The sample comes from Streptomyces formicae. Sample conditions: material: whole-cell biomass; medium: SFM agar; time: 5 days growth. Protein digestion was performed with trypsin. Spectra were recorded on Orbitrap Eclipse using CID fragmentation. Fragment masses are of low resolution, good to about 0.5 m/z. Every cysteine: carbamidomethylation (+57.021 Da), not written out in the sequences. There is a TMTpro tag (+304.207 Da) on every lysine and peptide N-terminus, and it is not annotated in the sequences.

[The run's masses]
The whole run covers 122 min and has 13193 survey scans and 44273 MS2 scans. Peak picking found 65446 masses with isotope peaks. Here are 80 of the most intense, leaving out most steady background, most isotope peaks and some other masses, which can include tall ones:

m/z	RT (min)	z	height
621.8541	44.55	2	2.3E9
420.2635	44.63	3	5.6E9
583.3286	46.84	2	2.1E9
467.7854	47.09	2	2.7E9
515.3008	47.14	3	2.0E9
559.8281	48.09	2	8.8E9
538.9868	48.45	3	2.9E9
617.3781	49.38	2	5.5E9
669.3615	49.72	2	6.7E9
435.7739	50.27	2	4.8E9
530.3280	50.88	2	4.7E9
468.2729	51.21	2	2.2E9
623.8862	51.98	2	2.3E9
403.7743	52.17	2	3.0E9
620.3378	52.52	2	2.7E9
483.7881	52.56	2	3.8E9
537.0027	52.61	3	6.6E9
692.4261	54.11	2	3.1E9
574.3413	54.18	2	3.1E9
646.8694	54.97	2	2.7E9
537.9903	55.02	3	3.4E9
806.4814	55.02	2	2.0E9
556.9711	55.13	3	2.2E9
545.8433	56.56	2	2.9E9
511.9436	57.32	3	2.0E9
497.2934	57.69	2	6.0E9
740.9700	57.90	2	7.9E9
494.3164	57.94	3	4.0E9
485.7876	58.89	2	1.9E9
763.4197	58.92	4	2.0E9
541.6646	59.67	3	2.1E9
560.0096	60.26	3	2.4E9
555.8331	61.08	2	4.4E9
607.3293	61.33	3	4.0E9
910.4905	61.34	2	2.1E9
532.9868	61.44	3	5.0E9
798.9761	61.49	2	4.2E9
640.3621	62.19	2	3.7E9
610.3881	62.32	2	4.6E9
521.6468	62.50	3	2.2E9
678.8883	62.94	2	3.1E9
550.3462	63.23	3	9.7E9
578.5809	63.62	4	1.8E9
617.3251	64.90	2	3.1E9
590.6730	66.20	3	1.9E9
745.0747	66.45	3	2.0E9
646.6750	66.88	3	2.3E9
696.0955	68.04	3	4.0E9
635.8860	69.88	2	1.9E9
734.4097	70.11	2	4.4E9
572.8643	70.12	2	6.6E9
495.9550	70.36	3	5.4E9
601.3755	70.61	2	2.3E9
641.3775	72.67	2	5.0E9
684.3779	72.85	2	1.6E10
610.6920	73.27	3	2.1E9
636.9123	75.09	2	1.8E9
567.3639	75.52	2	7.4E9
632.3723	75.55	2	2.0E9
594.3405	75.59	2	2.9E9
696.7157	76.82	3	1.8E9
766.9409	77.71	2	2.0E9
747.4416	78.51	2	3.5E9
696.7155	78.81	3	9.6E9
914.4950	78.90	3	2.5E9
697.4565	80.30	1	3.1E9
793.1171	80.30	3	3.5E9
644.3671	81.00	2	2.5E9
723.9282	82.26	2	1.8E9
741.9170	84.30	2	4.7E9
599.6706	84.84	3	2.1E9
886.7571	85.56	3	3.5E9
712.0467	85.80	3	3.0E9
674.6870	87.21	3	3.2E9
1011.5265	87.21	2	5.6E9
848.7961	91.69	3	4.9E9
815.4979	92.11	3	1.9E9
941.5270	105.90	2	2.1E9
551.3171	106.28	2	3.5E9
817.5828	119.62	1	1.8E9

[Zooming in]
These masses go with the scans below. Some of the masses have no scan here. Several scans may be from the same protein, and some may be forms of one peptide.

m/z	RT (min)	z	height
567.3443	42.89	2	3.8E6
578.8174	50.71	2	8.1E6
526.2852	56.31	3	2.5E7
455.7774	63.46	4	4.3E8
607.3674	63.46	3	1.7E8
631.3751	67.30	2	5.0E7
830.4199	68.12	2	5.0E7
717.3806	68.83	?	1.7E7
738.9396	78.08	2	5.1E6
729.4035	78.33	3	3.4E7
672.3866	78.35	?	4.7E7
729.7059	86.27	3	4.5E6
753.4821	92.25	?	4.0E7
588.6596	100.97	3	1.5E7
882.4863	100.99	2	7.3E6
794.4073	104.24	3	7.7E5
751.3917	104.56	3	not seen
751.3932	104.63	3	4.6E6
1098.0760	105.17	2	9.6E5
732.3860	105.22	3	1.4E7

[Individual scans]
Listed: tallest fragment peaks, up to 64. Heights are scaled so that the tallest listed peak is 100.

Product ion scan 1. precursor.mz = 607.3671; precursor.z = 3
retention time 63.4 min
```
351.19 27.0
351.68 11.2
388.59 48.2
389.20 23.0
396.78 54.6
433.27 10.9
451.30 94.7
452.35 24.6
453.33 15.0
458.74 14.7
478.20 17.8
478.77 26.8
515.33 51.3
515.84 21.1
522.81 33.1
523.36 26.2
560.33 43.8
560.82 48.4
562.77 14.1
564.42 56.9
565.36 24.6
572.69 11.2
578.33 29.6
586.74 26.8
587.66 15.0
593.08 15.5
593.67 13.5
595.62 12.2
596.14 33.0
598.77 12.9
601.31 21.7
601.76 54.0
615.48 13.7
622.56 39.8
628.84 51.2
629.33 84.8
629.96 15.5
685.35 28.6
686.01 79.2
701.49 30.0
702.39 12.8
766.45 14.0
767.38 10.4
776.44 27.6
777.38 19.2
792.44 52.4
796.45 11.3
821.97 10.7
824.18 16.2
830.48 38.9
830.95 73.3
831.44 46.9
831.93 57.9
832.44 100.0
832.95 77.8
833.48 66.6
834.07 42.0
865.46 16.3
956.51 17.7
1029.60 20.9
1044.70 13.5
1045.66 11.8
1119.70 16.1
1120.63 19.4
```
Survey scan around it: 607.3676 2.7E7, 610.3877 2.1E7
Annotated peaks: 451.30 is y1+, 629.33 is b8++, 564.42 is y2+, 601.76 is parent-H2O+++, 560.33 is b7++, 830.48 is y4+, 522.81 is y6++, 701.49 is y3+, 685.35 is b9++, 776.44 is b4+, 452.35 is y1+ M+1, 565.36 is y2+ M+1, 1119.70 is b7+, 1044.70 is y6+, 702.39 is y3+ M+1, 433.27 is a1+ or y1-H2O+
Interpretation: RISDLTEHLK
Confidence in the match: confident
Protein: Small ribosomal subunit protein uS15 (rpsO, A0ABY3WJI7)

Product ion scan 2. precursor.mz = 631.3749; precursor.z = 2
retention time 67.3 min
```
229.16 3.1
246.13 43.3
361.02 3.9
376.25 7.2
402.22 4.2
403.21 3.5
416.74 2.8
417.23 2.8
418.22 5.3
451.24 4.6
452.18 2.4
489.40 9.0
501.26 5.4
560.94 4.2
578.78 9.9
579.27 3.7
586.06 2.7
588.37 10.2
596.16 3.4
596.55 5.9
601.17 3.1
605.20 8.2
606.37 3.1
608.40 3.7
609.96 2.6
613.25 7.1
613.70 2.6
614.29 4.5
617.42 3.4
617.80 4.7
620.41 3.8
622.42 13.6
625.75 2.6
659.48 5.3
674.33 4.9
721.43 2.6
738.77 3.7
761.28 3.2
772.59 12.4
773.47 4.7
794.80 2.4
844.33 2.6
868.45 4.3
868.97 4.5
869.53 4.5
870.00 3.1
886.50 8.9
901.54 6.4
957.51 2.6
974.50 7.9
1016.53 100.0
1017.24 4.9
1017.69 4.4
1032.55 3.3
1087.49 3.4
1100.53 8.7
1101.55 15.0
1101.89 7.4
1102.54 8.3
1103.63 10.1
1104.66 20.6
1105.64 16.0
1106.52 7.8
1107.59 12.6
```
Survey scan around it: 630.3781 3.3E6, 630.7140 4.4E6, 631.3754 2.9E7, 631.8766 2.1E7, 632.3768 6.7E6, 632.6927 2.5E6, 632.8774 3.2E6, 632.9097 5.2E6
Annotated peaks: 1016.53 is b7+, 246.13 is y2+, 622.42 is parent-H2O++, 772.59 is b5+, 588.37 is b3+, 489.40 is b2+, 886.50 is y8+, 376.25 is b1+, 901.54 is b6+, 659.48 is b4+, 674.33 is y6+, 869.53 is y8-NH3+, 868.45 is y8-H2O+, 229.16 is y2-NH3+
Interpretation: AIVAIEDAR
Confidence in the match: confident
Protein: Multimodular transpeptidase-transglycosylase (KY5_4330c, A0A291QCP3)

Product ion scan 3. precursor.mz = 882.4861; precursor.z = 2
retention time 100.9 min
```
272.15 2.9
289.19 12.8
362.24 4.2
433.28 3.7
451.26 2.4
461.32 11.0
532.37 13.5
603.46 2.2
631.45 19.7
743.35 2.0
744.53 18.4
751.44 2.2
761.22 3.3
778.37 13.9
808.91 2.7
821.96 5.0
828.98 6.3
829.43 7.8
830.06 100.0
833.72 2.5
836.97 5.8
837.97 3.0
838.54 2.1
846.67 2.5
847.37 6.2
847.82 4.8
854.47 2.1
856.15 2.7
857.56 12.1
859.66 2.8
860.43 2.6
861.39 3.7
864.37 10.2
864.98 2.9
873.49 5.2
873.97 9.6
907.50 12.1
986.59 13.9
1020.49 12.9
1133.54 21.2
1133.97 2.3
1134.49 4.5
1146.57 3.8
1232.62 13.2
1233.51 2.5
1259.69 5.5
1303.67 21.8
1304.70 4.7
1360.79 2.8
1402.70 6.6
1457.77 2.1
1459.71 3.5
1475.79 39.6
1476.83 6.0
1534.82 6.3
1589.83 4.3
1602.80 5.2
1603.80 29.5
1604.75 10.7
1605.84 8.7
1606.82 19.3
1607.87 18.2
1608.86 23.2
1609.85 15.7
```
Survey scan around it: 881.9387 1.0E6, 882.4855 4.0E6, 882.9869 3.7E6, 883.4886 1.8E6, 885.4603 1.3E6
Annotated peaks: 1475.79 is b11+, 1303.67 is y11+, 1133.54 is y9+, 631.45 is b4+, 744.53 is b5+, 986.59 is b7+, 778.37 is y6+, 532.37 is b3+, 1232.62 is y10+, 1020.49 is y8+, 289.19 is y2+, 857.56 is b6+, 907.50 is y7+, 461.32 is b2+, 1402.70 is y12+, 1476.83 is b11+ M+1, 1259.69 is b9+, 873.49 is parent-H2O++, 1304.70 is y11+ M+1, 1589.83 is b12+, 362.24 is b1+, 1146.57 is b8+, 433.28 is a2+, 272.15 is y2-NH3+, 1360.79 is b10+, 1233.51 is y10+ M+1, 603.46 is a4+, 1457.77 is b11-H2O+
Interpretation: GVAVLIECLTDNR
Confidence in the match: confident
Protein: Probable transcriptional regulatory protein KY5_1305c (KY5_1305c, A0A291Q478)

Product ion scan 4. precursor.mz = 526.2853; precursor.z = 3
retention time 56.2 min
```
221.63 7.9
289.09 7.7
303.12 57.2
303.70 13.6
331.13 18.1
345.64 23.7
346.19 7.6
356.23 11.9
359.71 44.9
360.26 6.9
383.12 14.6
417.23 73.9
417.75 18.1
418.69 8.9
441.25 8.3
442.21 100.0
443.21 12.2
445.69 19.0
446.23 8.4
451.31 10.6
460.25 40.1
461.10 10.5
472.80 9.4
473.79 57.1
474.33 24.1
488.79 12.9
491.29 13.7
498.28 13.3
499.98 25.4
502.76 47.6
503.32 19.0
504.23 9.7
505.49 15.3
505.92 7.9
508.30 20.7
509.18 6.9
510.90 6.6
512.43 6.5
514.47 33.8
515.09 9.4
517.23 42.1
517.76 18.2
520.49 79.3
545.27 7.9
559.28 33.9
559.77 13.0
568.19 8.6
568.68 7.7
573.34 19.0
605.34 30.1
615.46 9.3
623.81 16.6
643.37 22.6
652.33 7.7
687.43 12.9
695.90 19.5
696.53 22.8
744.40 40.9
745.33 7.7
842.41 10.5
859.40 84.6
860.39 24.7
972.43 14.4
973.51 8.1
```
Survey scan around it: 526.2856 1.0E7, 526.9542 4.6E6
Annotated peaks: 442.21 is b1+, 859.40 is y8+, 520.49 is parent-H2O+++, 417.23 is b4++, 303.12 is b2++, 502.76 is b6++, 359.71 is b3++, 744.40 is y7+, 460.25 is y4+, 559.28 is b7++, 605.34 is b2+, 860.39 is y8+ M+1, 643.37 is b9-H2O++, 445.69 is b5++, 573.34 is y5+, 331.13 is y3+, 623.81 is b8++, 972.43 is y9+, 687.43 is y6+, 461.10 is y4+ M+1, 842.41 is y8-NH3+, 568.19 is y10++, 973.51 is y9+ M+1, 652.33 is b9++, 745.33 is y7+ M+1
Interpretation: HYLDGNIEGVR
Confidence in the match: confident
Protein: Nudix hydrolase domain-containing protein (KY5_4020, A0A291QBU1)

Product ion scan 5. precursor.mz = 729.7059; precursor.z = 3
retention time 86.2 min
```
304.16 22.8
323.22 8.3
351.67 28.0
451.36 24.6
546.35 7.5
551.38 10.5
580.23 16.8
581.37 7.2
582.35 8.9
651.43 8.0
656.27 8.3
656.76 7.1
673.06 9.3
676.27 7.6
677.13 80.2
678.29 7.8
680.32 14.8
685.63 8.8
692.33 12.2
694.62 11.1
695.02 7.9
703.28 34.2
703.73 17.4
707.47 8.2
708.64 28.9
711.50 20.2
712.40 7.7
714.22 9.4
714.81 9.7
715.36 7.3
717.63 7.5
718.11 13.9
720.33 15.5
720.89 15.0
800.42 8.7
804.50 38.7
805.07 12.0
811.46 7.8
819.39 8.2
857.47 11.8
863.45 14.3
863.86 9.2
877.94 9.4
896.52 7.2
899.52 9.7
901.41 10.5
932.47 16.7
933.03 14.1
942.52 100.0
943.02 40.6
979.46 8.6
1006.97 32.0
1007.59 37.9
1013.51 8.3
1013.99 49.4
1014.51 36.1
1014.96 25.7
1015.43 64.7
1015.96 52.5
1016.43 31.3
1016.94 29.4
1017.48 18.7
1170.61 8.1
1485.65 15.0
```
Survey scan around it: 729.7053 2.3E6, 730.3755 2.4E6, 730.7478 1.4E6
Annotated peaks: 942.52 is b14++, 677.13 is b10-H2O++, 804.50 is y14++, 1006.97 is b15++, 351.67 is y5++, 451.36 is b5++, 304.16 is y2+, 580.23 is b2+, 720.33 is b4-H2O+, 1485.65 is b11+, 901.41 is b5+, 551.38 is b7++, 877.94 is b13++, 800.42 is y6-NH3+, 1170.61 is y10-NH3+, 651.43 is b3+, 546.35 is y4+, 581.37 is b2+ M+1
Interpretation: CDASYVTGLVDRLEER
Confidence in the match: confident
Protein: Transcriptional regulator, MarR family (KY5_6660, A0A291QJE4)

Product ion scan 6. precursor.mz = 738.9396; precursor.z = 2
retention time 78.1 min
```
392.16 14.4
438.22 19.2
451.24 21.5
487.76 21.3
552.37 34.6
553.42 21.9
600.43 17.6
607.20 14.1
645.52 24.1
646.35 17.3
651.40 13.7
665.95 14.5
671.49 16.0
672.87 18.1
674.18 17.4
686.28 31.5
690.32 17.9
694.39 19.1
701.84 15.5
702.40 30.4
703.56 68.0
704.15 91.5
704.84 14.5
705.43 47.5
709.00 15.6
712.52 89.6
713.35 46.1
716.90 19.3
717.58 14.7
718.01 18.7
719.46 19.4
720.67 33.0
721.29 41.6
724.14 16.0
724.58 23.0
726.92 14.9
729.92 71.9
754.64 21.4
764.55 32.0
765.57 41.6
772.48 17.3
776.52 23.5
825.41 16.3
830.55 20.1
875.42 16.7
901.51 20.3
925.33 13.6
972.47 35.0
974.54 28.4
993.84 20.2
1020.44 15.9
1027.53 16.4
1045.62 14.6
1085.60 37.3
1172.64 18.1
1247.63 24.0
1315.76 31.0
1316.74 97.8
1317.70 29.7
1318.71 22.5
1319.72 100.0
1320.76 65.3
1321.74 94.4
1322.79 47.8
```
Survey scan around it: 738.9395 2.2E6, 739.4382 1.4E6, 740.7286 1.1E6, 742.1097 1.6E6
Annotated peaks: 729.92 is parent-H2O++, 705.43 is b4+, 1085.60 is y11+, 972.47 is y10+, 974.54 is b7+, 776.52 is b5+, 451.24 is y9++, 901.51 is y9+, 772.48 is y8+, 875.42 is b6+, 1027.53 is b8-H2O+, 1045.62 is b8+, 392.16 is b1+
Interpretation: SLAEAVVAVSAR
Confidence in the match: confident
Protein: D-lactate dehydrogenase (cytochrome) (KY5_0520, A0A291Q206)

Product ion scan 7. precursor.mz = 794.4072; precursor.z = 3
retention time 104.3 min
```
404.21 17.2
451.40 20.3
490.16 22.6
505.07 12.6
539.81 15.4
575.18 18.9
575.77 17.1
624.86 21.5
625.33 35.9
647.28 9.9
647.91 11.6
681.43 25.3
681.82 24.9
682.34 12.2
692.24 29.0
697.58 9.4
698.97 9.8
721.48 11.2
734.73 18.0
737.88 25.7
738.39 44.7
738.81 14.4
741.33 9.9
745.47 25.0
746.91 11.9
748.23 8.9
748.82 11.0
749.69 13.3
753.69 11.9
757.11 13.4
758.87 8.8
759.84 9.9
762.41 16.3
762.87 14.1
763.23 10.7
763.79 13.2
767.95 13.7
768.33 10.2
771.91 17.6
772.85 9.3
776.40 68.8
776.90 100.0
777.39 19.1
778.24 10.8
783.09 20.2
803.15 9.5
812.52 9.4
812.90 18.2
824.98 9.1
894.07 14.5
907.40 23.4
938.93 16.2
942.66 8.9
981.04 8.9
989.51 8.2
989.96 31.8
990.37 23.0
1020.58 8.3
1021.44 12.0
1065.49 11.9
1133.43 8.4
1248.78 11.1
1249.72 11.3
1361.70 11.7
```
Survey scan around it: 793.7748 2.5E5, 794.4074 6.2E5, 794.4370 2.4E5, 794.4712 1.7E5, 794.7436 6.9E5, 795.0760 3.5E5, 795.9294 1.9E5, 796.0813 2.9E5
Relative to scan 3, the neutral mass is about 617.24 Da heavier. Shared peaks include that scan's y7+, y8+ and y9+. Shifted by that mass: that scan's b4+ to 1248.78 (b10+ here), b5+ to 1361.70 (b11+ here).
Annotated peaks: 738.39 is b12++, 625.33 is b10++, 989.96 is b16++, 681.43 is b11++, 907.40 is y7+, 404.21 is y3+, 938.93 is b15++, 505.07 is y4+, 1361.70 is b11+, 1248.78 is b10+, 1133.43 is y9+, 1020.58 is y8+
Interpretation: EGYGPNGVAVLIECLTDNR
Confidence in the match: fairly confident
Protein: Probable transcriptional regulatory protein KY5_1305c (KY5_1305c, A0A291Q478)

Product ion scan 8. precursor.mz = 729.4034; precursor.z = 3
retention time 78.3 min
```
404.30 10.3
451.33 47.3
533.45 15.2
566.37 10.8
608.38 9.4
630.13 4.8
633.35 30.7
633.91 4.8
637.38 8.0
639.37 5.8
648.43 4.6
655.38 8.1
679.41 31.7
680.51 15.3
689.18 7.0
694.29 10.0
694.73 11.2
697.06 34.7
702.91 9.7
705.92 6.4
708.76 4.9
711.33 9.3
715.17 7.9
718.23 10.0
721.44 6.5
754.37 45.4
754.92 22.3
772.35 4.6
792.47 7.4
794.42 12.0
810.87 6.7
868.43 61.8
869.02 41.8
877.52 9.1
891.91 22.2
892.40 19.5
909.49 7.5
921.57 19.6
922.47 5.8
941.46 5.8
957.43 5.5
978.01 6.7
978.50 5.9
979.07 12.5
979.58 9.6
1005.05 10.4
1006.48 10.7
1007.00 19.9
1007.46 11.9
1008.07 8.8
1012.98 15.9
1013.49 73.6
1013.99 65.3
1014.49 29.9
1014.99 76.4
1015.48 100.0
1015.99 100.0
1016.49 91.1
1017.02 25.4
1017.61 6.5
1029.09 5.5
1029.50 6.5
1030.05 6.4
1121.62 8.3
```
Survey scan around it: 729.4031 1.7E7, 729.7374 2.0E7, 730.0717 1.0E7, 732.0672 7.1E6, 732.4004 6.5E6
Annotated peaks: 868.43 is b13++, 451.33 is y1+, 754.37 is b11++, 697.06 is b10++, 679.41 is y3+, 633.35 is y8++, 891.91 is y13++, 921.57 is b6+, 680.51 is y3+ M+1, 533.45 is y6++, 794.42 is y4+, 566.37 is y2+, 404.30 is b1+, 608.38 is b3+, 1121.62 is b8+, 909.49 is y5+, 792.47 is b5+, 810.87 is b12++, 721.44 is b4+, 639.37 is b9++, 922.47 is b6+ M+1
Interpretation: VGFLAEAERDDLDK
Confidence in the match: confident
Protein: NAD kinase (nadK, A0ABY3WWW8)

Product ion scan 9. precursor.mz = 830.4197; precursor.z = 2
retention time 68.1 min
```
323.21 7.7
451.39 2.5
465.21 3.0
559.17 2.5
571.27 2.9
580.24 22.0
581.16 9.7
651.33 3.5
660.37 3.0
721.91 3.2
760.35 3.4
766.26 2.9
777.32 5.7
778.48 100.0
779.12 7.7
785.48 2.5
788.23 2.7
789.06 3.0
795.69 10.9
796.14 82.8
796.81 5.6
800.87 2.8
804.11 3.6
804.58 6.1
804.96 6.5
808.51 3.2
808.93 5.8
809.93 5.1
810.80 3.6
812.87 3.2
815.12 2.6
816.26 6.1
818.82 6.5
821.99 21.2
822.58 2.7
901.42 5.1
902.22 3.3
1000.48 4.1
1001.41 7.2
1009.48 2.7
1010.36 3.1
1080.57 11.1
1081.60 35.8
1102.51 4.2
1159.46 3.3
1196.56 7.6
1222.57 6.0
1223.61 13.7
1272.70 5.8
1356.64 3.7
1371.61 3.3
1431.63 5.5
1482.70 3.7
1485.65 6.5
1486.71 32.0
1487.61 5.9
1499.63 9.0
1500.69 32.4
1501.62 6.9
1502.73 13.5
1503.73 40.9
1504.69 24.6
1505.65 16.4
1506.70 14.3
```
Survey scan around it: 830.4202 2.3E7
Relative to scan 5, the neutral mass is about 527.27 Da lighter. Recurring here: scan 5's b2+, b3+, b5+ and b11+.
Annotated peaks: 580.24 is b2+, 1080.57 is y10+, 581.16 is b2+ M+1, 1485.65 is b11+, 901.42 is b5+, 1000.48 is b6+, 651.33 is b3+, 465.21 is b1+, 660.37 is y6+, 1009.48 is y9+, 559.17 is y5+
Interpretation: CDASYVTGLVDR
Confidence in the match: fairly confident
Protein: Transcriptional regulator, MarR family (KY5_6660, A0A291QJE4)

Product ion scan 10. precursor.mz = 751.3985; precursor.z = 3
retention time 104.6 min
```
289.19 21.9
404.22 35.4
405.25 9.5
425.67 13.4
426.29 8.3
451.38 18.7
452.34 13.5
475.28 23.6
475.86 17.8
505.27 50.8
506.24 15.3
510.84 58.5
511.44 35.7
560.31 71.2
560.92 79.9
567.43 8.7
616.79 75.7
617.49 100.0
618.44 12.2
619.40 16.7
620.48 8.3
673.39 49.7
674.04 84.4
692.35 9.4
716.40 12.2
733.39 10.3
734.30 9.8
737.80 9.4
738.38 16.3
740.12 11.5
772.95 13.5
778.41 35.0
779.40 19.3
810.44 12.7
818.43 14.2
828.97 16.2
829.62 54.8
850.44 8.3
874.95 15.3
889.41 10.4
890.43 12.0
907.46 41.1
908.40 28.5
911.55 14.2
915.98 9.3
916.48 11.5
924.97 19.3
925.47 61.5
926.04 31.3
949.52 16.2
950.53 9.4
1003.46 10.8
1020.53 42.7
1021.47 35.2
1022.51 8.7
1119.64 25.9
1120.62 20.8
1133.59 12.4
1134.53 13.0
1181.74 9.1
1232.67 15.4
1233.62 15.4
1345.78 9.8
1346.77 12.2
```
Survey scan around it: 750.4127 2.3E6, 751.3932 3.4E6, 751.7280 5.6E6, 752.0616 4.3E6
Against scan 7, this peptide measures about 129.03 Da lighter. The peaks in common include that scan's y3+, y4+, y7+ and y9+. Shifted by that mass, divided by the ion's charge: that scan's b10+ to 1119.64 (b9+ here), b12++ to 673.39 (b11++ here), b16++ to 925.47 (b15++ here).
Annotated peaks: 616.79 is y10++ or b10++, 560.31 is b9++, 925.47 is b15++, 510.84 is y8++ or b8++, 505.27 is y4+, 673.39 is b11++, 1020.53 is y8+ or b8+, 907.46 is y7+, 404.22 is y3+, 778.41 is y6+, 908.40 is y7+ M+1, 1119.64 is b9+, 289.19 is y2+, 1120.62 is b9+ M+1, 779.40 is y6+ M+1, 949.52 is b7+, 1232.67 is y10+ or b10+, 506.24 is y4+ M+1, 874.95 is b14++, 1133.59 is y9+, 890.43 is y7-NH3+, 1003.46 is y8-NH3+ or b8-NH3+, 889.41 is y7-H2O+, 1345.78 is b11+, 405.25 is y3+ M+1, 737.80 is b12++, 950.53 is b7+ M+1, 915.98 is b15-H2O++, 567.43 is y9++, 850.44 is b6+
Interpretation: GYGPNGVAVLIECLTDNR
Confidence in the match: fairly confident
Protein: Probable transcriptional regulatory protein KY5_1305c (KY5_1305c, A0A291Q478)

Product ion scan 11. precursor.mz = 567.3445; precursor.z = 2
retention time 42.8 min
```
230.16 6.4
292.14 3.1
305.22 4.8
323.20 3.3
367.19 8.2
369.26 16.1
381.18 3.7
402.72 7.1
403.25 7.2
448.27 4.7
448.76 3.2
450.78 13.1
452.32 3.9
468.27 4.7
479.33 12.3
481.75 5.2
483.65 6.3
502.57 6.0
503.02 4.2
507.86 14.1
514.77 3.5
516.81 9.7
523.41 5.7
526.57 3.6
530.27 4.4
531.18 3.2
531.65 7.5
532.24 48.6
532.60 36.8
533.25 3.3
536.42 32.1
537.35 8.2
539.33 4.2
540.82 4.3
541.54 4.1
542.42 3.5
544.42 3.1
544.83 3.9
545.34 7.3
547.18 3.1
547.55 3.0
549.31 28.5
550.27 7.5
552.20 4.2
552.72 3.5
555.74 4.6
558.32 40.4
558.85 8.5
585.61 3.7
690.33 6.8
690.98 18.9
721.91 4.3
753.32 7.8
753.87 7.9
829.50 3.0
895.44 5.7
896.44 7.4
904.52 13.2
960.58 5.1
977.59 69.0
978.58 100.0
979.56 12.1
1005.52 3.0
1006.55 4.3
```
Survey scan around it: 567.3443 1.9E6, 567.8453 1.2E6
Annotated peaks: no ion series assigned
Interpretation: no confident match

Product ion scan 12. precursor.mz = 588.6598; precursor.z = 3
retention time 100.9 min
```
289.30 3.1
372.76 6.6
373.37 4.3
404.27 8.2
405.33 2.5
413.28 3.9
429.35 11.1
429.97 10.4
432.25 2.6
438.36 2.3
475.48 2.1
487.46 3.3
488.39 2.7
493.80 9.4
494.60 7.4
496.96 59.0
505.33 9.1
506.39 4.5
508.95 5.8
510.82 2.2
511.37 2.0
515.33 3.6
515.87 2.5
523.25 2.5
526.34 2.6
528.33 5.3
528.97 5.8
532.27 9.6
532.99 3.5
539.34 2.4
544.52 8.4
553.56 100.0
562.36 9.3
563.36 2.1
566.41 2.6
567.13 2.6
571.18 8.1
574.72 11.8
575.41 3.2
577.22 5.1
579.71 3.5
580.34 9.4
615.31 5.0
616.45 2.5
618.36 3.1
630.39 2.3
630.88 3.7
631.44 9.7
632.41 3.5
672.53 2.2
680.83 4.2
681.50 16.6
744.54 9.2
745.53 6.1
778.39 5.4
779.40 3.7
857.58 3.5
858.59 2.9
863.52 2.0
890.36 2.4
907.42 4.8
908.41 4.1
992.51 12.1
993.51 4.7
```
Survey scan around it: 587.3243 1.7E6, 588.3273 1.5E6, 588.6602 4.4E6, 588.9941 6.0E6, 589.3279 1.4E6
The same neutral mass as scan 3, at another charge and at about the same time. The peaks in common include that scan's b3+, b4+, b5+, b6+, y2+, y6+ and y7+.
Annotated peaks: 429.35 is b6++, 631.44 is b4+, 532.27 is b3+, 493.80 is b7++, 744.54 is b5+, 505.33 is y4+, 404.27 is y3+, 778.39 is y6+, 907.42 is y7+, 857.58 is b6+, 632.41 is b4+ M+1, 618.36 is y5+, 289.30 is y2+, 405.33 is y3+ M+1, 630.39 is b9++, 510.82 is y8++
Interpretation: GVAVLIECLTDNR
Confidence in the match: fairly confident
Protein: Probable transcriptional regulatory protein KY5_1305c (KY5_1305c, A0A291Q478)

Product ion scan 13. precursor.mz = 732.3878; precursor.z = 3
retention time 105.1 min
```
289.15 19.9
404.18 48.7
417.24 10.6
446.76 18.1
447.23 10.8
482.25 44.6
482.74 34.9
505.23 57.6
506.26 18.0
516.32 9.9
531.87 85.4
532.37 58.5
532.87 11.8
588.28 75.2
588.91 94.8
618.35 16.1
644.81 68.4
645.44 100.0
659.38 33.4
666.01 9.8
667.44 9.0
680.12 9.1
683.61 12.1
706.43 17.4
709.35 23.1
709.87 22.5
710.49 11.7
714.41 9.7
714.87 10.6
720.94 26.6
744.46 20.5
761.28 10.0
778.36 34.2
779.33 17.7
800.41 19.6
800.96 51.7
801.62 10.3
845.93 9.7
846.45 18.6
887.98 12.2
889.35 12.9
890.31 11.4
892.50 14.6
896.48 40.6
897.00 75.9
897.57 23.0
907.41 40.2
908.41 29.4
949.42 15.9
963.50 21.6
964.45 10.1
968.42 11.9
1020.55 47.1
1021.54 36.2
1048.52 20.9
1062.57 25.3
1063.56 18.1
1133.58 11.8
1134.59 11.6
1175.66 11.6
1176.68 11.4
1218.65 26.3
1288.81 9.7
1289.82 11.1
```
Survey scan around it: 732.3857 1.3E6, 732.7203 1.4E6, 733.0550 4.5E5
Compared with scan 10, this peptide measures about 57.03 Da lighter. Shared peaks include that scan's y2+, y3+, y4+, y6+, y7+ and y9+. Moved by the same mass, divided by the ion's charge: scan 10's b7+ to 892.50 (b6+ here), b9+ to 1062.57 (b8+ here), b9++ to 531.87 (b8++ here), b11+ to 1288.81 (b10+ here), b11++ to 644.81 (b10++ here).
Annotated peaks: 531.87 is b8++, 588.28 is b9++, 644.81 is b10++, 505.23 is y4+, 404.18 is y3+, 1020.55 is y8+, 896.48 is b14++, 907.41 is y7+, 1021.54 is y8+ M+1, 778.36 is y6+, 908.41 is y7+ M+1, 1062.57 is b8+, 709.35 is b11++, 963.50 is b7+, 289.15 is y2+, 846.45 is b13++, 1063.56 is b8+ M+1, 506.26 is y4+ M+1, 779.33 is y6+ M+1, 618.35 is y5+, 892.50 is b6+, 889.35 is y7-H2O+, 1133.58 is y9+, 1175.66 is b9+, 964.45 is b7+ M+1, 761.28 is y6-NH3+, 1288.81 is b10+
Interpretation: YGPNGVAVLIECLTDNR
Confidence in the match: confident
Protein: Probable transcriptional regulatory protein KY5_1305c (KY5_1305c, A0A291Q478)

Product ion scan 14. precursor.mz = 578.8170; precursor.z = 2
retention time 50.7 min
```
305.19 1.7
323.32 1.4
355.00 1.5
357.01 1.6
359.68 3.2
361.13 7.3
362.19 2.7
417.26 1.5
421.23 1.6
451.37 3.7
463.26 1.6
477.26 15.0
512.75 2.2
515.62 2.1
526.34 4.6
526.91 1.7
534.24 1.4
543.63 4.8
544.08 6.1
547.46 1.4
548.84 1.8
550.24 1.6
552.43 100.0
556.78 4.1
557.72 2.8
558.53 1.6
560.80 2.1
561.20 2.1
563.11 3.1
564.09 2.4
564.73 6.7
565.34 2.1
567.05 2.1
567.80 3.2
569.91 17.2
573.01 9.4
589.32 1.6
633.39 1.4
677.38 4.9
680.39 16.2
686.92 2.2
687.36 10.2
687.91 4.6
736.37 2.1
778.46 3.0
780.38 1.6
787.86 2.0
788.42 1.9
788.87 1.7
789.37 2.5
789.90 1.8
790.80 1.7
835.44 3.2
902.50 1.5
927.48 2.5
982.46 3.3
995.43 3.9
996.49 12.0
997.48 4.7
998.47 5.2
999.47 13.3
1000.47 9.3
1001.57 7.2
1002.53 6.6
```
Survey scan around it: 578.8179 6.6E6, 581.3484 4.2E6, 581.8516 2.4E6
Annotated peaks: 569.91 is parent-H2O++, 680.39 is y6+, 477.26 is b2+, 361.13 is y3-H2O+, 677.38 is b4+, 982.46 is b7+, 835.44 is b6+, 778.46 is b5+
Interpretation: GDTVTGFR
Confidence in the match: confident
Protein: DNA-binding protein (KY5_0216c, A0A291Q163)

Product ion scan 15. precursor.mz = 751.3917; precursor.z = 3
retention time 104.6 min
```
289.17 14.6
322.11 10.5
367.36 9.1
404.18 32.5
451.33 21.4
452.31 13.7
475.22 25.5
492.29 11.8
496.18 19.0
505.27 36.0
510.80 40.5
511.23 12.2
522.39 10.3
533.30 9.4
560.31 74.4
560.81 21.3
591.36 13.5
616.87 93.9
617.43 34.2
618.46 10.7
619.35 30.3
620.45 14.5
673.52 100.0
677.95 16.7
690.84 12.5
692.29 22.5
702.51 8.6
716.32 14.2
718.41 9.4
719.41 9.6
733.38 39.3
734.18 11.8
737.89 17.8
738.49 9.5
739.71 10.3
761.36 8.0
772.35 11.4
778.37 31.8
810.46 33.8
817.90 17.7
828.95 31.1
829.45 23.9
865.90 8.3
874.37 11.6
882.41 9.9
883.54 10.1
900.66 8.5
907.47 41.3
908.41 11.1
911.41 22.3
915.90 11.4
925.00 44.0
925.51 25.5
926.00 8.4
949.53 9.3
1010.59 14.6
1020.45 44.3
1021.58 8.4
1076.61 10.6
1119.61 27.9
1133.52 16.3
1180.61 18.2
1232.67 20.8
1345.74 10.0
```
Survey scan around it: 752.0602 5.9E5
Same precursor as scan 10 and at about the same time. Recurring here: that scan's b12++, b15++, y2+, y3+, y4+, y6+, y7+ and y9+.
Annotated peaks: 673.52 is b11++, 616.87 is y10++ or b10++, 560.31 is b9++, 1020.45 is y8+, 925.00 is b15++, 907.47 is y7+, 510.80 is y8++ or b8++, 505.27 is y4+, 404.18 is y3+, 778.37 is y6+, 1119.61 is b9+, 1232.67 is y10+ or b10+, 737.89 is b12++, 817.90 is b13++, 1133.52 is y9+, 289.17 is y2+, 874.37 is b14++, 908.41 is y7+ M+1, 1345.74 is b11+, 949.53 is b7+, 1021.58 is y8+ M+1, 761.36 is y6-NH3+
Interpretation: GYGPNGVAVLIECLTDNR
Confidence in the match: confident
Protein: Probable transcriptional regulatory protein KY5_1305c (KY5_1305c, A0A291Q478)

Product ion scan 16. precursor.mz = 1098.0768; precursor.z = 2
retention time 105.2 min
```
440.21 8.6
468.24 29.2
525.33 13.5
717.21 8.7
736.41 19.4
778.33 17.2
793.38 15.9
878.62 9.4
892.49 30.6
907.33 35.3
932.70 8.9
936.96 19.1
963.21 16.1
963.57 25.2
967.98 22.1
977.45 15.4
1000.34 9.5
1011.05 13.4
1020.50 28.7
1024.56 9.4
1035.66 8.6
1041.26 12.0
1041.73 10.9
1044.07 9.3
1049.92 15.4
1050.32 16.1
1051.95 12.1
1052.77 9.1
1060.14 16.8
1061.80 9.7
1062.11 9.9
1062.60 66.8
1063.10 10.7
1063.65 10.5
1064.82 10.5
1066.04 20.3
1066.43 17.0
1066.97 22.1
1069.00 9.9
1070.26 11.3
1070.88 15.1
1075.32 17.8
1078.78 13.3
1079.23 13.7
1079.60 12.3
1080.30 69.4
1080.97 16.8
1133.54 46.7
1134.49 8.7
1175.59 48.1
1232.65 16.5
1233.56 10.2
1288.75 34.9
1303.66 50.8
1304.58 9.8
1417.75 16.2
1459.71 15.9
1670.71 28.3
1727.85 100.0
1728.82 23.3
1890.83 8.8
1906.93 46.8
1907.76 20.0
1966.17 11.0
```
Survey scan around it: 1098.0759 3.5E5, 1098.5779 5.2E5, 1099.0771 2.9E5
Same neutral mass as scan 13, at another charge and at about the same time. Recurring here: that scan's b7+, b8+, b9+, b10+, y6+, y7+, y8+ and y9+.
Annotated peaks: 1727.85 is y16+, 1062.60 is b8+, 1303.66 is y11+, 1175.59 is b9+, 1906.93 is b15+, 1133.54 is y9+, 907.33 is y7+, 1288.75 is b10+, 892.49 is b6+, 468.24 is b1+, 1020.50 is y8+, 1670.71 is y15+, 963.57 is b7+, 1728.82 is y16+ M+1, 1907.76 is b15+ M+1, 736.41 is b4+, 778.33 is y6+, 1232.65 is y10+, 1417.75 is b11+, 1459.71 is y13+, 793.38 is b5+, 525.33 is b2+, 1233.56 is y10+ M+1, 1304.58 is y11+ M+1, 1134.49 is y9+ M+1, 440.21 is a1+
Interpretation: YGPNGVAVLIECLTDNR
Confidence in the match: confident
Protein: Probable transcriptional regulatory protein KY5_1305c (KY5_1305c, A0A291Q478)

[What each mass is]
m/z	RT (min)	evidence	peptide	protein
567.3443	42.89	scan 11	unlabelled	-
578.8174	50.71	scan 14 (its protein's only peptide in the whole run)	GDTVTGFR	DNA-binding protein (A0A291Q163) (rests on one peptide)
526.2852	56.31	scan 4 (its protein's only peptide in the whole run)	HYLDGNIEGVR	Nudix hydrolase domain-containing protein (A0A291QBU1) (rests on one peptide)
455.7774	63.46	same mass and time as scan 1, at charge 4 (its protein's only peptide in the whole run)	RISDLTEHLK	rpsO (rests on one peptide)
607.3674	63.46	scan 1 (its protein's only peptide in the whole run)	RISDLTEHLK	rpsO (rests on one peptide)
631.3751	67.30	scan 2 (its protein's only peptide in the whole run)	AIVAIEDAR	Multimodular transpeptidase-transglycosylase (A0A291QCP3) (rests on one peptide)
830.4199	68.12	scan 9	CDASYVTGLVDR	Transcriptional regulator, MarR family (A0A291QJE4)
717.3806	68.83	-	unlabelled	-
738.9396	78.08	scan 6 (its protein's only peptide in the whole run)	SLAEAVVAVSAR	D-lactate dehydrogenase (cytochrome) (A0A291Q206) (rests on one peptide)
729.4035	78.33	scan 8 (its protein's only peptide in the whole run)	VGFLAEAERDDLDK	nadK (rests on one peptide)
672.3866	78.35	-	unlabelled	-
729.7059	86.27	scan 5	CDASYVTGLVDRLEER	Transcriptional regulator, MarR family (A0A291QJE4)
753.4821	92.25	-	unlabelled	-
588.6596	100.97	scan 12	GVAVLIECLTDNR	Probable transcriptional regulatory protein KY5_1305c (A0A291Q478)
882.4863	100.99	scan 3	GVAVLIECLTDNR	Probable transcriptional regulatory protein KY5_1305c (A0A291Q478)
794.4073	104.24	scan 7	EGYGPNGVAVLIECLTDNR	Probable transcriptional regulatory protein KY5_1305c (A0A291Q478)
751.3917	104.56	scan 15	GYGPNGVAVLIECLTDNR	Probable transcriptional regulatory protein KY5_1305c (A0A291Q478)
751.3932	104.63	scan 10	GYGPNGVAVLIECLTDNR	Probable transcriptional regulatory protein KY5_1305c (A0A291Q478)
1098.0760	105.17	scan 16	YGPNGVAVLIECLTDNR	Probable transcriptional regulatory protein KY5_1305c (A0A291Q478)
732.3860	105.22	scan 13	YGPNGVAVLIECLTDNR	Probable transcriptional regulatory protein KY5_1305c (A0A291Q478)

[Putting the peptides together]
- Scans 3, 7, 10, 12, 13, 15 and 16: 4 peptides of Probable transcriptional regulatory protein KY5_1305c (KY5_1305c, A0A291Q478). These scans cover residues 89-107 of its 250 residues.
- Scans 5 and 9: 2 peptides of Transcriptional regulator, MarR family (KY5_6660, A0A291QJE4). These scans cover residues 68-83 of its 149 residues.